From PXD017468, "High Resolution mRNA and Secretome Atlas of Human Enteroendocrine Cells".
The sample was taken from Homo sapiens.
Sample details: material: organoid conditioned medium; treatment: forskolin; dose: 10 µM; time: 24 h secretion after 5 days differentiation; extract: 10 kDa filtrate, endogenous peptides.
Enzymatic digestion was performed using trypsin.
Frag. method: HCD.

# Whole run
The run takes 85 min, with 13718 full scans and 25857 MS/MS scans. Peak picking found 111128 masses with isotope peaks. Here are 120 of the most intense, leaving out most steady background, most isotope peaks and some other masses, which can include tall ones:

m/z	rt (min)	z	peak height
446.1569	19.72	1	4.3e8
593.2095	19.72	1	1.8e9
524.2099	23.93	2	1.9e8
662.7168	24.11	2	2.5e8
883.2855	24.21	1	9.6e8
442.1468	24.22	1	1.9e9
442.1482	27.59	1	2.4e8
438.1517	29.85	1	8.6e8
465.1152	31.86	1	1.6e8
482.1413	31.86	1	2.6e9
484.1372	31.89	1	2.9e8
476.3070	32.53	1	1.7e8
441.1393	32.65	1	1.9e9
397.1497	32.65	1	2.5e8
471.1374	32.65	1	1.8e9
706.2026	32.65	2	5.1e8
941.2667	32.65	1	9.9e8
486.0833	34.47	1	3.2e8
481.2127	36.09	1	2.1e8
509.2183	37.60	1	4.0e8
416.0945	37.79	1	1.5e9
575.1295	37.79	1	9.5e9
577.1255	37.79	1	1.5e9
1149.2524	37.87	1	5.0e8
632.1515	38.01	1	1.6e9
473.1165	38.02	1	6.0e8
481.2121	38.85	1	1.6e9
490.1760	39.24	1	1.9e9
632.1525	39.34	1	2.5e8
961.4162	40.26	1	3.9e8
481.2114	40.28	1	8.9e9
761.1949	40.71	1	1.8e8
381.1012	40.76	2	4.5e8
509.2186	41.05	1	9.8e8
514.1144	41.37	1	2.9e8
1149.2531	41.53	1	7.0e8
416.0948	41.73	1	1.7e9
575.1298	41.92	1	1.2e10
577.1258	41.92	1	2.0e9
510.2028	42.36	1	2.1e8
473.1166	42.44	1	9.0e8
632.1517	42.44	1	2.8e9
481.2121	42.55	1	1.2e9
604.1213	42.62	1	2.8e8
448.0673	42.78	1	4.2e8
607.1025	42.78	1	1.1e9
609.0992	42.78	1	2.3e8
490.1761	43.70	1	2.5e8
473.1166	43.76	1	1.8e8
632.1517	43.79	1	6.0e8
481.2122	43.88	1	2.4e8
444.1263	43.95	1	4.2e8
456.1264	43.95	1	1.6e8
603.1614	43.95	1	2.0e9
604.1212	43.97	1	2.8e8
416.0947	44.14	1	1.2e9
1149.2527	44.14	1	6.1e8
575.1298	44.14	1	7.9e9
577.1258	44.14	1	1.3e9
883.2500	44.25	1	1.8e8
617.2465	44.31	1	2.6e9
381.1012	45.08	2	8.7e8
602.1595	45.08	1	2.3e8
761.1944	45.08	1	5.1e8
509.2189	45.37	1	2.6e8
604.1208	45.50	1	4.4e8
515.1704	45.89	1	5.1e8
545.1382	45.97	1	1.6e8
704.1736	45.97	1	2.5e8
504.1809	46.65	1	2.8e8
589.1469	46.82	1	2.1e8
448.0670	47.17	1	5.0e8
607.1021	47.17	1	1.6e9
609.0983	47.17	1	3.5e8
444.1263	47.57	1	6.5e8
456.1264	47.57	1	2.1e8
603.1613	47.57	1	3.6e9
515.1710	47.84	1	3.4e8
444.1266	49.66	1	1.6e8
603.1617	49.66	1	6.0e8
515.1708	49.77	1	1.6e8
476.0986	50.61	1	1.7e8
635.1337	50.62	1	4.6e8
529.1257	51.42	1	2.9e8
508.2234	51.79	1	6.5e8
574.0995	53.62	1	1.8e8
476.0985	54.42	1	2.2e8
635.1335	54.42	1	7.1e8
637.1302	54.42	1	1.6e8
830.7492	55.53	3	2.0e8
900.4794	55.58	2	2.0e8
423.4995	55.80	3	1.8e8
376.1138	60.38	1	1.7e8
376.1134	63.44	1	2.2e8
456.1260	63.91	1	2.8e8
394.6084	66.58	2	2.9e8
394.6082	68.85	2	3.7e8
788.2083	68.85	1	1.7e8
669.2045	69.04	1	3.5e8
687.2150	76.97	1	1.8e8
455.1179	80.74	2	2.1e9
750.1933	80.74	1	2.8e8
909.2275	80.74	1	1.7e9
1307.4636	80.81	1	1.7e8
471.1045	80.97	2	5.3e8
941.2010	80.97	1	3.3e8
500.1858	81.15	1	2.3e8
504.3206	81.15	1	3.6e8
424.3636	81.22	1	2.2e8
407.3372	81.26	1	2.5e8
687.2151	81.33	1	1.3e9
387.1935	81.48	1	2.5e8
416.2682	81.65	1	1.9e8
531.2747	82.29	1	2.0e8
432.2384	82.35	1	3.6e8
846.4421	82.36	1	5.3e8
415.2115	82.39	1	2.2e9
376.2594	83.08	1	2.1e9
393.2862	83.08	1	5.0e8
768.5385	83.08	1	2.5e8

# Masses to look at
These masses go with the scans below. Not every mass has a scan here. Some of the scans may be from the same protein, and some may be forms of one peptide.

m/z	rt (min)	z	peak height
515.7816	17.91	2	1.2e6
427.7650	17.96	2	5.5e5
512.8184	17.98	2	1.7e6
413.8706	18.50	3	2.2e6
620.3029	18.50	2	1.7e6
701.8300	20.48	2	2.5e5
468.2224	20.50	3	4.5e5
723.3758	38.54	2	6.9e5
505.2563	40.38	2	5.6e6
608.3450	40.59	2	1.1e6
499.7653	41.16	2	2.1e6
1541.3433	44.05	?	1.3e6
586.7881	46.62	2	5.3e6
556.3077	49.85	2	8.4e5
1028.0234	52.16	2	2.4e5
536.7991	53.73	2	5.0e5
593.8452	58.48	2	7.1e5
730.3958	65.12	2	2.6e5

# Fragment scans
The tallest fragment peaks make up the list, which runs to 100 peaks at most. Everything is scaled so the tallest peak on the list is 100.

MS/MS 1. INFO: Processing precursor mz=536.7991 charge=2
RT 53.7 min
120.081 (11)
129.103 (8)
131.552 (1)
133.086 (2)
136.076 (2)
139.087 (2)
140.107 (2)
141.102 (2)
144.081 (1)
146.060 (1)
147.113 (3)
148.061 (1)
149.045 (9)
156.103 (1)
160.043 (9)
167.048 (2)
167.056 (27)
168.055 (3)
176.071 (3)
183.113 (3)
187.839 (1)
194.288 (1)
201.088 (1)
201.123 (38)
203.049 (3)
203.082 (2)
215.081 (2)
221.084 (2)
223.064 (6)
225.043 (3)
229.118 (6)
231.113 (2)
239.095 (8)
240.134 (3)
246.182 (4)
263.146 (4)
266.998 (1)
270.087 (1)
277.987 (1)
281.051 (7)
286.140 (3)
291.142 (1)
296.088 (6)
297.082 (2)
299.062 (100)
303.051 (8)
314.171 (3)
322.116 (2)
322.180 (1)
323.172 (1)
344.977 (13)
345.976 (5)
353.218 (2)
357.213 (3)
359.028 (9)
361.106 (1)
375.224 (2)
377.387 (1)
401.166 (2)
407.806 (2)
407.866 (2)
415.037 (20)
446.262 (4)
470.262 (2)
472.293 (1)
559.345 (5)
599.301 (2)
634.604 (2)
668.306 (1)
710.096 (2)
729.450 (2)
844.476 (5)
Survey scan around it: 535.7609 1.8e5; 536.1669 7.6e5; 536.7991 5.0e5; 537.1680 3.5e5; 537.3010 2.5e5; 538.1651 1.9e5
Annotation: y1 +K 147.11 | y2 +V 246.18 | y3 +E 375.22 | y4 +A 446.26 | y5 +I 559.35 | y7 +GI 729.45 | y8 +D 844.48 | b2 +DL 229.12 | b4 +DG 401.17 | y1-H2O 129.10 | y3-H2O 357.21 | a2 201.12
Best hit: DLDGIIAEVK (98%)
From: Keratin, type II cytoskeletal 7 (KRT7, P08729) (or a close relative)

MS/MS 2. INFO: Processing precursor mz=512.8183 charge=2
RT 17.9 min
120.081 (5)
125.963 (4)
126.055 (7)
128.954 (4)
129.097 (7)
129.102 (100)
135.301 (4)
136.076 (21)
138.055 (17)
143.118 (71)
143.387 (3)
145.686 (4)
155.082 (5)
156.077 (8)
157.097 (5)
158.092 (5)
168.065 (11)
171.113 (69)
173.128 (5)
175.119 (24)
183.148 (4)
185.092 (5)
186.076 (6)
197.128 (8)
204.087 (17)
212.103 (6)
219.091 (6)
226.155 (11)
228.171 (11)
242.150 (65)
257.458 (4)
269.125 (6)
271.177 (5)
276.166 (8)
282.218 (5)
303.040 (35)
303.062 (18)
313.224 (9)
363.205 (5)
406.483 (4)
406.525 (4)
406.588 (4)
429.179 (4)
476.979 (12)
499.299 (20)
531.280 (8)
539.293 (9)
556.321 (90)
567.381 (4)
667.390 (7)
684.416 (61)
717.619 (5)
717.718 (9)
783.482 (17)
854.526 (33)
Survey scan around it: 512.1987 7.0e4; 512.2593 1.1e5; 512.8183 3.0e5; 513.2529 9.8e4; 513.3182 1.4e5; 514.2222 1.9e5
Annotation: y1 +R 175.12 | y4 +PVQ 499.30 | y5 +G 556.32 | y6 +K 684.42 | y7 +V 783.48 | y8 +A 854.53 | b2 +AV 171.11 | b3 +A 242.15 | y1-NH3 158.09 | y5-NH3 539.29 | y6-NH3 667.39 | b5-H2O(2+) 226.16 | a2 143.12 | internal GP 155.08 | internal PV 197.13 | internal VK 228.17
Best hit: AVAVKGPVQR (95%)
From: C-C motif chemokine 24 (CCL24, O00175)

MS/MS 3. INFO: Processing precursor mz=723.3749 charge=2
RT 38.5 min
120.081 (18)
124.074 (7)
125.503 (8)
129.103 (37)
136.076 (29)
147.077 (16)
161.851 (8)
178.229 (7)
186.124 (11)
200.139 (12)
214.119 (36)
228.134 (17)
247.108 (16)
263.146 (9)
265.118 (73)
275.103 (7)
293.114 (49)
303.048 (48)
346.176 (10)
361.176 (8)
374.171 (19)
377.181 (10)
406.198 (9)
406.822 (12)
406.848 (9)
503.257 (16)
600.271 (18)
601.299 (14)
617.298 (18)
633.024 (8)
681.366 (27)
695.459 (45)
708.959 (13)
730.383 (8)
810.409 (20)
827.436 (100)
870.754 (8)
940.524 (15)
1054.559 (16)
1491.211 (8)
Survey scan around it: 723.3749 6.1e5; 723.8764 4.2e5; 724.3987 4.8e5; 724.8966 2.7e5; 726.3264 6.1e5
Annotation: y1 +Q 147.08 | y5 503.26 | y6 +N 617.30 | y7 +I 730.38 | y8 +P 827.44 | y9 +L 940.52 | y10 +N 1054.56 | b2 +EY 293.11 | y6-NH3 600.27 | y8-NH3 810.41 | b2-H2O 275.10 | b3-H2O 374.17 | b5-H2O 601.30 | a2 265.12 | internal GK 186.12 | internal NL-CO 200.14 | internal VN 214.12 | internal NL 228.13 | internal YVN 377.18 | immonium Y 136.08
Best hit: EYVNLPINGNGKQ (99%)
From: Glutathione S-transferase P (GSTP1, P09211)

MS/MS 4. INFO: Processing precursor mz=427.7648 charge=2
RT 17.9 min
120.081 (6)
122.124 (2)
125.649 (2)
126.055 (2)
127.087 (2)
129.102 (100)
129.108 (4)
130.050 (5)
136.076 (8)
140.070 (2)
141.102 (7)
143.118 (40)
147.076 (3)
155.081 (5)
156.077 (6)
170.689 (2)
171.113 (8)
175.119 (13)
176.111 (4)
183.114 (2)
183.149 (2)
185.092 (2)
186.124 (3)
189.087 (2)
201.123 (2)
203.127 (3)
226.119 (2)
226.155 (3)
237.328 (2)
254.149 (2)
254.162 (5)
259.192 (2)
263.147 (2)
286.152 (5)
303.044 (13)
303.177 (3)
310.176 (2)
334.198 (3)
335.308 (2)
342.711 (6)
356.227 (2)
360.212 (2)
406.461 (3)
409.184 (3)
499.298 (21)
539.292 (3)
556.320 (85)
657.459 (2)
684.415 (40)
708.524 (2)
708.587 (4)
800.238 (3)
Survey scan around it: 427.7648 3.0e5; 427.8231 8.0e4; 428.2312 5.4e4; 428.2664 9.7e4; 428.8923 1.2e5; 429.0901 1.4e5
Against scan 2, this peptide measures about 170.11 Da lighter. The two peak together, so the shorter may have broken off the longer in the ion source. The peaks in common include scan 2's b2, y1, y4, y5 and y6.
Annotation: y1 +R 175.12 | y2 +Q 303.18 | y4 +PV 499.30 | y5 +G 556.32 | y6 +K 684.42 | y6(2+) 342.71 | b2 +AV 171.11 | b4 +KG 356.23 | y2-NH3 286.15 | y5-NH3 539.29 | y6-NH3(2+) 334.20 | a2 143.12 | internal GP-CO 127.09 | internal GP 155.08 | internal KG 186.12 | internal GPV 254.15
Best hit: AVKGPVQR (98%)
From: C-C motif chemokine 24 (CCL24, O00175)

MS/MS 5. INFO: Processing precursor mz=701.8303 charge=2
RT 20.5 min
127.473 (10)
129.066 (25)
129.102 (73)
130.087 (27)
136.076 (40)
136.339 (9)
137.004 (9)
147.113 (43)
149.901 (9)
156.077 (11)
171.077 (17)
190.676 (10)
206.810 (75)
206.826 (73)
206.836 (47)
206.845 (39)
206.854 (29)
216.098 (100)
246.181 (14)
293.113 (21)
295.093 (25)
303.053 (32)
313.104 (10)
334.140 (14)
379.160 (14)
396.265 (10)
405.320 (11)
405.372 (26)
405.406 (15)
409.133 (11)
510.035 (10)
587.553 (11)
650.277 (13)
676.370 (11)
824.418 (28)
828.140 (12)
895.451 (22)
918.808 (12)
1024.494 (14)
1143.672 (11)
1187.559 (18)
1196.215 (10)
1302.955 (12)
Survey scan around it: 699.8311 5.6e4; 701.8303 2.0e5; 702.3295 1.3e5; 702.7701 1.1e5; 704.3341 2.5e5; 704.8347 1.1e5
Annotation: y1 +K 147.11 | y2 +V 246.18 | y7 824.42 | y8 +A 895.45 | y9 +E 1024.49 | y10 +Y 1187.56 | b2 +TN 216.10 | b3 +Y 379.16 | y1-H2O 129.10 | y1-NH3 130.09 | immonium Y 136.08
Best hit: TNYEAGKDDYVK (99%)
From: Glutathione S-transferase P (GSTP1, P09211)

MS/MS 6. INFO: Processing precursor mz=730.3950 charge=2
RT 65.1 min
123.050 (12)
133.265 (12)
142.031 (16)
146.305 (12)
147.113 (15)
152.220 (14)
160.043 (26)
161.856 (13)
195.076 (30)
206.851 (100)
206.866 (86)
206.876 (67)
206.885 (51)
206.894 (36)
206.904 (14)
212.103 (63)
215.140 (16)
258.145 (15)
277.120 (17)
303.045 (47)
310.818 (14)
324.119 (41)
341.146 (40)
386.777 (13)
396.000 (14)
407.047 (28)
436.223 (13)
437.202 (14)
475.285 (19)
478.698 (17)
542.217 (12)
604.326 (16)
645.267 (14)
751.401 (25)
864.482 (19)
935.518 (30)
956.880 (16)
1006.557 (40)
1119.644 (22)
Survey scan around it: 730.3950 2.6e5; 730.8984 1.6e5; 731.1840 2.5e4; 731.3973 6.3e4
Annotation: y1 +K 147.11 | y4 +SIQ 475.29 | y5 +E 604.33 | y6 +F 751.40 | y7 +I 864.48 | y8 +A 935.52 | y9 +A 1006.56 | y10 +L 1119.64 | b2 +NP 212.10 | b3 +E 341.15 | y2-NH3 258.15 | b2-NH3 195.08 | b3-NH3 324.12 | b4-H2O 436.22 | b4-NH3 437.20
Best hit: NPELAAIFESIQK (50%) or NPELAALFESIQK (50%)
From: Cullin-associated NEDD8-dissociated protein 1 (CAND1, Q86VP6) (or a close relative)

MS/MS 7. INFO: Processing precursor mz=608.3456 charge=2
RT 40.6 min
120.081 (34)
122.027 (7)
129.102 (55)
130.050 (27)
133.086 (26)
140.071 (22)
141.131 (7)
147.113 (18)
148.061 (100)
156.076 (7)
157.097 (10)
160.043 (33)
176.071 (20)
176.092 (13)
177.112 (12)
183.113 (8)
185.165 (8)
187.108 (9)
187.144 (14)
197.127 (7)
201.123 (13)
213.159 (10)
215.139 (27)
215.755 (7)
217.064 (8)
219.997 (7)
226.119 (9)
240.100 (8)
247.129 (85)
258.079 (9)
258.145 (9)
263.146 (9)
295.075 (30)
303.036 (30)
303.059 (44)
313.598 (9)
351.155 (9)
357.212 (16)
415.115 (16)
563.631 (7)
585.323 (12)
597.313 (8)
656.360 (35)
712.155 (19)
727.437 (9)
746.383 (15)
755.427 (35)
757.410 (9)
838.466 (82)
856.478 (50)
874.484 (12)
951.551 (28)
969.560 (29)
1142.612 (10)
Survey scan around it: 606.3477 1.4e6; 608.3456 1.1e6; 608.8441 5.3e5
Annotation: y1 +E 148.06 | y2 +V 247.13 | b2 +KE 258.15 | b3 +V 357.21 | b5 +VE 585.32 | b6 +A 656.36 | b7 +V 755.43 | b8 +T 856.48 | b9 +I 969.56 | y1-H2O 130.05 | b8-H2O 838.47 | b9-H2O 951.55 | a7 727.44 | internal VT-H2O 183.11 | internal IV-CO 185.17 | internal TI-CO 187.14 | internal TI-H2O 197.13 | internal VT 201.12 | internal IV 213.16 | internal TI 215.14
Best hit: KEVVEAVTIVE (99%)
From: Large ribosomal subunit protein uL3 (RPL3, P39023)

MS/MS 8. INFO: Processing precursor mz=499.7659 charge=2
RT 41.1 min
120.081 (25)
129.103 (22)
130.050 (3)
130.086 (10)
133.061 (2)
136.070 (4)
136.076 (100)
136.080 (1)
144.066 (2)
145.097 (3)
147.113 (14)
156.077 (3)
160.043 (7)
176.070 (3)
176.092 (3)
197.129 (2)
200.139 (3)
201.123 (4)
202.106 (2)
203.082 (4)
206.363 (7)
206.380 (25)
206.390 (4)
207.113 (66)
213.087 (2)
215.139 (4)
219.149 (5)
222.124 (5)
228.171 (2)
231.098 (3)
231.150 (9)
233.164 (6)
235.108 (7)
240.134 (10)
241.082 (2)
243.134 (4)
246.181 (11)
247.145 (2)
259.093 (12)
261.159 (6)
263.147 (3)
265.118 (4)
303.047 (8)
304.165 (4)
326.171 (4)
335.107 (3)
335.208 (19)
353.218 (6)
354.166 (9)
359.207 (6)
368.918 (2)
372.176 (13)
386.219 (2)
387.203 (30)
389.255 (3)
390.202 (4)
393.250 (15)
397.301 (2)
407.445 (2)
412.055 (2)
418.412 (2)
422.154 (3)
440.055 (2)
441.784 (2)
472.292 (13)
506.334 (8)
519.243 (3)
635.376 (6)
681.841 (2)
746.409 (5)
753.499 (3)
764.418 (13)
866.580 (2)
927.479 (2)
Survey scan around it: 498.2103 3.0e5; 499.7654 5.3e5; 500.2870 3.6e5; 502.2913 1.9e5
Annotation: y1 +K 147.11 | y2 +V 246.18 | y3 +F 393.25 | y4 +I 506.33 | y5 +E 635.38 | y6 +E 764.42 | y7 +Y 927.48 | b2 +AY 235.11 | y1-H2O 129.10 | y1-NH3 130.09 | y2-H2O 228.17 | y6-H2O 746.41 | a2 207.11 | internal EI-CO 215.14 | internal FV-CO 219.15 | internal EE-CO 231.10 | internal IF-CO 233.16 | internal EE-H2O 241.08 | internal EI 243.13 | internal FV 247.15 | internal EE 259.09 | internal IF 261.16 | internal EEI-H2O 354.17 | internal EEI 372.18 | internal EIF 390.20 | internal YEE 422.15 | internal EEIF 519.24 | immonium F 120.08 | immonium Y 136.08
Best hit: AYEEIFVK (99%)
From: Tissue factor pathway inhibitor (TFPI, P10646)

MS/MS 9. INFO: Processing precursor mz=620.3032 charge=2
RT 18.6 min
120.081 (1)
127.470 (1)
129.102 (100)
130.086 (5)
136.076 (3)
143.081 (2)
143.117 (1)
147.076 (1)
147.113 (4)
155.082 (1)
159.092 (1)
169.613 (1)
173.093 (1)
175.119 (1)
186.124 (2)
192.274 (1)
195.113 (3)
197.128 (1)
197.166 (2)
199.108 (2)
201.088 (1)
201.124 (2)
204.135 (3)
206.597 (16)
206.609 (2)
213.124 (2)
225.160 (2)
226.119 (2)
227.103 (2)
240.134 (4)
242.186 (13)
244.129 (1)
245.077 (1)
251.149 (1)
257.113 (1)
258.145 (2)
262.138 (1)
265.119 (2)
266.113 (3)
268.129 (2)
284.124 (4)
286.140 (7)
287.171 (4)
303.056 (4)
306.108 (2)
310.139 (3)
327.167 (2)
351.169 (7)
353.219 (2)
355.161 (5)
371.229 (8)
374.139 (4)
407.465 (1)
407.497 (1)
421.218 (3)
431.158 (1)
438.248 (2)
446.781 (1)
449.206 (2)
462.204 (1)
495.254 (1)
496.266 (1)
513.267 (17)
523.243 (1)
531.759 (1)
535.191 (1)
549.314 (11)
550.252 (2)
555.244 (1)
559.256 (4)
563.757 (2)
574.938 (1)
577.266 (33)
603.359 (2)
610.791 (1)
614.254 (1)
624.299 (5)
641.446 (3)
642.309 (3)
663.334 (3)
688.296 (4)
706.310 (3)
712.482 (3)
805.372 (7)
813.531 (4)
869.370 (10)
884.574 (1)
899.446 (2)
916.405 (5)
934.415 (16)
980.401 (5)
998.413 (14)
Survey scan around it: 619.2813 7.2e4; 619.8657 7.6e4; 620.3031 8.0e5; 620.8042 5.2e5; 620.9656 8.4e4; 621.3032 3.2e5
Annotation: y1 +K 147.11 | y2 +G 204.14 | y3 +M[+15.9949] 351.17 | y5 +PE 577.27 | y6 +E 706.31 | y7 +Y 869.37 | y8 +E 998.41 | y9(2+) +K 563.76 | b2 +LK 242.19 | b3 +E 371.23 | b5 +YE 663.33 | y1-H2O 129.10 | y1-NH3 130.09 | y2-H2O 186.12 | y3-CH4SO 287.17 | y4-H2O 462.20 | y5-CH4SO 513.27 | y5-H2O 559.26 | y6-CH4SO 642.31 | y6-H2O 688.30 | y7-CH4SO 805.37 | y8-CH4SO 934.42 | y8-H2O 980.40 | y9-CH4SO(2+) 531.76 | y9-NH3(2+) 555.24 | b2-NH3 225.16 | b3-H2O 353.22 | internal PEM[+15.9949] 374.14 | internal PEM[+15.9949]G 431.16 | internal KEYE 550.25 | immonium Y 136.08
Best hit: LKEYEPEM[+15.9949]GK (99%)
From: Sarcoplasmic/endoplasmic reticulum calcium ATPase 1 (ATP2A1, O14983) (or a close relative)

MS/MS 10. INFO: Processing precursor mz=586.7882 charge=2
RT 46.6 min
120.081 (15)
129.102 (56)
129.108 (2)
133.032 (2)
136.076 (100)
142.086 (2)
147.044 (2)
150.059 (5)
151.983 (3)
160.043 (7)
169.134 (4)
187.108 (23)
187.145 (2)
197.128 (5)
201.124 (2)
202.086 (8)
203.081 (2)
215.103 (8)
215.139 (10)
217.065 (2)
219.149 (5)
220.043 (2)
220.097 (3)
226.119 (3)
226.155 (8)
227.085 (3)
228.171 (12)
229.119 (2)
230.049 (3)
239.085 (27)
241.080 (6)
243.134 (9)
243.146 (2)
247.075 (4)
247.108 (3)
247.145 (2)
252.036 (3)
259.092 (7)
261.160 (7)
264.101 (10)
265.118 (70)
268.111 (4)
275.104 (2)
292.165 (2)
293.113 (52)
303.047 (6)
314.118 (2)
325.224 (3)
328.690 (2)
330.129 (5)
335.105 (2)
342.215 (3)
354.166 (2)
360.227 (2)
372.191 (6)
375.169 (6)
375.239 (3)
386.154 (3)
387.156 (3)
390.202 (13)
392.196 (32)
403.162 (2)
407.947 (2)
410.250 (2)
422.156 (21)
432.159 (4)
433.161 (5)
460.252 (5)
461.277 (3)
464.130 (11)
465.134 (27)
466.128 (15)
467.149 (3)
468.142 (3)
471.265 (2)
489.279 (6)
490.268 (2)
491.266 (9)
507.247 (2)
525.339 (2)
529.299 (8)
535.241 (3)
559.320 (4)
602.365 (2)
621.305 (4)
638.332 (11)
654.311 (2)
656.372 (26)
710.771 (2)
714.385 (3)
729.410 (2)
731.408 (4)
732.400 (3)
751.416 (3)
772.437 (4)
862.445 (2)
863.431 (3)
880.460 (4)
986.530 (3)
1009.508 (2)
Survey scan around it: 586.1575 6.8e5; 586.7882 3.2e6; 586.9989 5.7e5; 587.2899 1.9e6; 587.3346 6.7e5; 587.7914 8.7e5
Annotation: y1 +M 150.06 | y2 +N 264.10 | y3 +K 392.20 | y4 +V 491.27 | y5 +F 638.33 | y6 +I 751.42 | y7 +E 880.46 | y8 +E 1009.51 | b2 +YE 293.11 | b3 +E 422.16 | b4 +I 535.24 | y2-NH3 247.08 | y3-NH3 375.17 | y5-NH3 621.31 | y7-H2O 862.45 | y7-NH3 863.43 | b2-H2O 275.10 | a2 265.12 | a4 507.25 | internal EI-CO 215.14 | internal FV-CO 219.15 | internal VK 228.17 | internal EI 243.13 | internal KN 243.15 | internal FV 247.15 | internal EE 259.09 | internal IF 261.16 | internal VKN 342.22 | internal IFV 360.23 | internal EIF-H2O 372.19 | internal FVK 375.24 | internal EIF 390.20 | internal FVKN 489.28 | immonium F 120.08 | immonium Y 136.08
Best hit: YEEIFVKNM (99%)
From: Tissue factor pathway inhibitor (TFPI, P10646)

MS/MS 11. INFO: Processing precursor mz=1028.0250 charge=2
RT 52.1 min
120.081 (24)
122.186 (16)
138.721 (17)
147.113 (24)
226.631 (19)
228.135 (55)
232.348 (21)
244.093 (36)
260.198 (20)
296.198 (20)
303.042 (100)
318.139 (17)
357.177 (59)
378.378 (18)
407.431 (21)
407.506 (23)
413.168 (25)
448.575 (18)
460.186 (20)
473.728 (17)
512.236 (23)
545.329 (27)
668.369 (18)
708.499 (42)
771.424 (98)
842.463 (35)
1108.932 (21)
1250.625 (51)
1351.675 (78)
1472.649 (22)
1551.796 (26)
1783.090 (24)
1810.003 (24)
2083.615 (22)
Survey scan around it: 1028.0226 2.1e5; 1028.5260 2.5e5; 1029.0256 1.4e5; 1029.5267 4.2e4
Annotation: y1 +K 147.11 | y2 +L 260.20 | y5 +GEV 545.33 | y7 +PE 771.42 | y8 +A 842.46 | y12 1250.63 | y13 +T 1351.68 | y15 +SI 1551.80 | b2 +LN 228.14 | b3 +E 357.18 | internal NE 244.09 | internal PEGE 413.17 | internal PEGEV 512.24 | immonium F 120.08
Best hit: LNEFSITGSTYAPEGEVLK (99%)
From: Sarcoplasmic/endoplasmic reticulum calcium ATPase 1 (ATP2A1, O14983)

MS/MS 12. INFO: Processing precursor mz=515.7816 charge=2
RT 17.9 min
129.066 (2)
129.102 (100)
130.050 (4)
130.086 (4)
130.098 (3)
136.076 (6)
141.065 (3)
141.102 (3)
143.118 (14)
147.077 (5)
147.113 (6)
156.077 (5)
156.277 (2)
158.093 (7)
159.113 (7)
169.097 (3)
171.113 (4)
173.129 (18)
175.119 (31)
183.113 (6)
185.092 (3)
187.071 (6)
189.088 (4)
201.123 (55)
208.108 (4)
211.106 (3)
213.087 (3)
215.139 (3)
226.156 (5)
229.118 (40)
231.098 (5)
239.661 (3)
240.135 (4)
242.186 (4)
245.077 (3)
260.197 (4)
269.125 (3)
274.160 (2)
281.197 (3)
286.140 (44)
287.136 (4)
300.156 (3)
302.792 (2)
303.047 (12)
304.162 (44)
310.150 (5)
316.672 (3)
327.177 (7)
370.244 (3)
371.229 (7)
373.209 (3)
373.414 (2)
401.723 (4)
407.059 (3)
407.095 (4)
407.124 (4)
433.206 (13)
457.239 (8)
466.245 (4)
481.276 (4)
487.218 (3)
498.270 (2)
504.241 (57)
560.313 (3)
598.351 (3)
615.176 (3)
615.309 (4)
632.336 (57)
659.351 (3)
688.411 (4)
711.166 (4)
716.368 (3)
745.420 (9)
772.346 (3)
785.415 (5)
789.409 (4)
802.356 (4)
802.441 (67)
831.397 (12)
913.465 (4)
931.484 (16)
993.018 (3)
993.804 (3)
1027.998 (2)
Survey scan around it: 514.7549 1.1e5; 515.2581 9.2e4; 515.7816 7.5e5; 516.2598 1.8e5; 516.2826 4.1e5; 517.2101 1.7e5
Annotation: y1 +R 175.12 | y2 +E 304.16 | y3 +E 433.21 | y4 +A 504.24 | y5 +K 632.34 | y5(2+) 316.67 | y6 +L 745.42 | y7 +G 802.44 | y7(2+) 401.72 | y8 +E 931.48 | y8(2+) 466.25 | b2 +VE 229.12 | b3 +G 286.14 | b6 +LKA 598.35 | y1-NH3 158.09 | y2-NH3 287.14 | y4-NH3 487.22 | y5-NH3 615.31 | y7-NH3 785.42 | y8-H2O 913.47 | y8-H2O(2+) 457.24 | b2-H2O 211.11 | a2 201.12 | internal GL-CO 143.12 | internal GL 171.11 | internal EG 187.07 | internal LK 242.19 | internal EGL 300.16 | internal GLKA 370.24
Best hit: VEGLKAEER (99%)
From: Mesothelin (MSLN, Q13421)

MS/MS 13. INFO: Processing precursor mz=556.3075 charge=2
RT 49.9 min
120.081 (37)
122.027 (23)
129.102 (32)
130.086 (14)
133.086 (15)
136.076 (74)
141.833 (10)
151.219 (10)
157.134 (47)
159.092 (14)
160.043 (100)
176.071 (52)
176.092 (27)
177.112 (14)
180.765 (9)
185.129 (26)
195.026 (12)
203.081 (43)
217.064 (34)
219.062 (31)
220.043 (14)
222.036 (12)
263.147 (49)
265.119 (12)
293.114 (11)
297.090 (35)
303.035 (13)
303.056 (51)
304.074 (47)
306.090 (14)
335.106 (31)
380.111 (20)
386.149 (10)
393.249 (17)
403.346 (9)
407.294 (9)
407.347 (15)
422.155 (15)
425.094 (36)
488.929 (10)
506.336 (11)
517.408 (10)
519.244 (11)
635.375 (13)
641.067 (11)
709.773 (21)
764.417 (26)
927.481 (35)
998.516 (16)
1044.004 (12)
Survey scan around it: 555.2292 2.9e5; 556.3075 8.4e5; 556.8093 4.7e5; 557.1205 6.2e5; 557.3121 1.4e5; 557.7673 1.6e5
Relative to scan 8, this peptide measures about 113.08 Da heavier. Shared peaks include that scan's y3, y4, y5, y6 and y7.
Annotation: y3 +FVK 393.25 | y4 +I 506.34 | y5 +E 635.38 | y6 +E 764.42 | y7 +Y 927.48 | y8 +A 998.52 | b2 +IA 185.13 | y1-H2O 129.10 | y1-NH3 130.09 | a2 157.13 | internal YEE 422.16 | internal EEIF 519.24 | immonium F 120.08 | immonium Y 136.08
Best hit: IAYEEIFVK (99%)
From: Tissue factor pathway inhibitor (TFPI, P10646)

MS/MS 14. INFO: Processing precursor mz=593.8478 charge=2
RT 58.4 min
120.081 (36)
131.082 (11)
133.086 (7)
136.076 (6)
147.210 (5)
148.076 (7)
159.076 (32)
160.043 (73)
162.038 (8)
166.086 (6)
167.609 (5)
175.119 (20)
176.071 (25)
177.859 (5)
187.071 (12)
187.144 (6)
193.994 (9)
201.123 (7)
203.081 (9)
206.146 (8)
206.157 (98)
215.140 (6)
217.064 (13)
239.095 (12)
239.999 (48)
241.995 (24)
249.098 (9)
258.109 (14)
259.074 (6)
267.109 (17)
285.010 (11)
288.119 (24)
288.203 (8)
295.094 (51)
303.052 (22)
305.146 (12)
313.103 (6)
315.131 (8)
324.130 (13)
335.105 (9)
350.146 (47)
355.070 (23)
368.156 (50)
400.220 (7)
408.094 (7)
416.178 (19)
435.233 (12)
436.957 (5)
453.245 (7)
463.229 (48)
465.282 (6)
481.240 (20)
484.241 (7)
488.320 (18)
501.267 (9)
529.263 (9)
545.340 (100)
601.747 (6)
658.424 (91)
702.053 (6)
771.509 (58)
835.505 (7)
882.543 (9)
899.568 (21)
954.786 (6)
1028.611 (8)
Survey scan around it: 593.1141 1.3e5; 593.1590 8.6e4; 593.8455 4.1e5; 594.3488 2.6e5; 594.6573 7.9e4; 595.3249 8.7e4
Annotation: y1 +R 175.12 | y2 +L 288.20 | y4 +SL 488.32 | y5 +G 545.34 | y6 +L 658.42 | y7 +L 771.51 | y8 +Q 899.57 | y9 +E 1028.61 | b2 +TG 159.08 | b3 +E 288.12 | b4 +Q 416.18 | b5 +L 529.26 | y8-NH3 882.54 | a2 131.08 | a5 501.27 | internal GEQ 315.13
Best hit: TGEQLLGSLLR (99%)
From: Left-right determination factor 1 (LEFTY1, O75610)

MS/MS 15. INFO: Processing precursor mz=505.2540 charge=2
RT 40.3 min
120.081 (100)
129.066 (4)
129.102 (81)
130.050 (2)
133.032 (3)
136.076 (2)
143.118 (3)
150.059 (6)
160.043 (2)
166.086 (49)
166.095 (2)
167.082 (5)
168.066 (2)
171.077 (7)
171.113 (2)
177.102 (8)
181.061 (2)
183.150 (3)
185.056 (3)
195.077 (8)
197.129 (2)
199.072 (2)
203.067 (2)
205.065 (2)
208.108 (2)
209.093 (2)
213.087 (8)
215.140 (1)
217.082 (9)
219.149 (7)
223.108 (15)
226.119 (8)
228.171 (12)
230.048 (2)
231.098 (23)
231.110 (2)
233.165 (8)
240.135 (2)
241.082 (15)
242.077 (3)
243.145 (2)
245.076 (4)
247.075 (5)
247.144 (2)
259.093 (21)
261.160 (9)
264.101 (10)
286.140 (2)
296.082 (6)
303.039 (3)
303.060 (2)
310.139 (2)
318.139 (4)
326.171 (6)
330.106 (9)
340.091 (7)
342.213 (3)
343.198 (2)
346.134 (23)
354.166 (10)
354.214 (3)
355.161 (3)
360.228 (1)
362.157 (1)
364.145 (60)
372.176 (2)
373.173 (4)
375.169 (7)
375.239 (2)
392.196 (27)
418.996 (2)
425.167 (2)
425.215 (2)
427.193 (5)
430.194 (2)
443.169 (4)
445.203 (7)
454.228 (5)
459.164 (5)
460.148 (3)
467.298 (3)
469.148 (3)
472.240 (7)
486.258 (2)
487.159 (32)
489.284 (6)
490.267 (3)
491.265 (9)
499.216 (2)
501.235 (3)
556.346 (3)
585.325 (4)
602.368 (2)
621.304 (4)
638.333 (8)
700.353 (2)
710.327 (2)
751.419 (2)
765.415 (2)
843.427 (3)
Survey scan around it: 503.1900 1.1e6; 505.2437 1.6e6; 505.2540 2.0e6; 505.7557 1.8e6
Compared with scan 10, this peptide measures about 163.07 Da lighter. Recurring here: that scan's y1, y2, y3, y4, y5 and y6. Moved by the same mass: that scan's b3 to 259.09 (b2 here), b4 to 372.18 (b3 here).
Annotation: y1 +M 150.06 | y2 +N 264.10 | y3 +K 392.20 | y4 +V 491.27 | y5 +F 638.33 | y6 +I 751.42 | b2 +EE 259.09 | b3 +I 372.18 | y2-NH3 247.08 | y3-NH3 375.17 | y5-NH3 621.30 | b2-H2O 241.08 | b3-H2O 354.17 | b4-H2O 501.24 | b7-NH3 843.43 | a2 231.10 | internal VKN 342.21 | internal IFV 360.23 | internal FVK 375.24 | internal FVKN 489.28 | immonium F 120.08
Best hit: EEIFVKNM (99%)
From: Tissue factor pathway inhibitor (TFPI, P10646)

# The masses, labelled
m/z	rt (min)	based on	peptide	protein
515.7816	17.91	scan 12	VEGLKAEER	MSLN
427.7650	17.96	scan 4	AVKGPVQR	CCL24
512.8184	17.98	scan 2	AVAVKGPVQR	CCL24
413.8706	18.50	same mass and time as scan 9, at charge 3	LKEYEPEM[+15.9949]GK	ATP2A1 (or a close relative)
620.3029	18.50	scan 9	LKEYEPEM[+15.9949]GK	ATP2A1 (or a close relative)
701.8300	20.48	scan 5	TNYEAGKDDYVK	GSTP1
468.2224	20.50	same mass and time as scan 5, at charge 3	TNYEAGKDDYVK	GSTP1
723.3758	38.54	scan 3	EYVNLPINGNGKQ	GSTP1
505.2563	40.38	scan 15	EEIFVKNM	TFPI
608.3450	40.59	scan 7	KEVVEAVTIVE	RPL3
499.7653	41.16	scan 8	AYEEIFVK	TFPI
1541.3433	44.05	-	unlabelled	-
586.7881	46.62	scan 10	YEEIFVKNM	TFPI
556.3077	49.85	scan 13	IAYEEIFVK	TFPI
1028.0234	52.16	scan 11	LNEFSITGSTYAPEGEVLK	ATP2A1
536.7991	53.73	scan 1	DLDGIIAEVK	KRT7 (or a close relative)
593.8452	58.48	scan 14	TGEQLLGSLLR	LEFTY1
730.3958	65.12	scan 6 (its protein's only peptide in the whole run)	NPELAAIFESIQK (I or L uncertain)	CAND1 (or a close relative) (rests on one peptide)

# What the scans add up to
- Scans 2 and 4: 2 peptides of C-C motif chemokine 24 (CCL24, O00175). These scans cover residues 102-111 of its 119 residues.
- Scans 3 and 5: 2 peptides of Glutathione S-transferase P (GSTP1, P09211). These scans cover residues 110-121 and 198-210 of its 210 residues.
- Scans 8, 10, 13 and 15: 4 peptides of Tissue factor pathway inhibitor (TFPI, P10646). These scans cover residues 294-304 of its 304 residues.
- Scans 9 and 11: 2 peptides of Sarcoplasmic/endoplasmic reticulum calcium ATPase 1 (ATP2A1, O14983). These scans cover residues 119-128 and 379-397 of its 1001 residues. 1 of the peptides could also come from a close relative.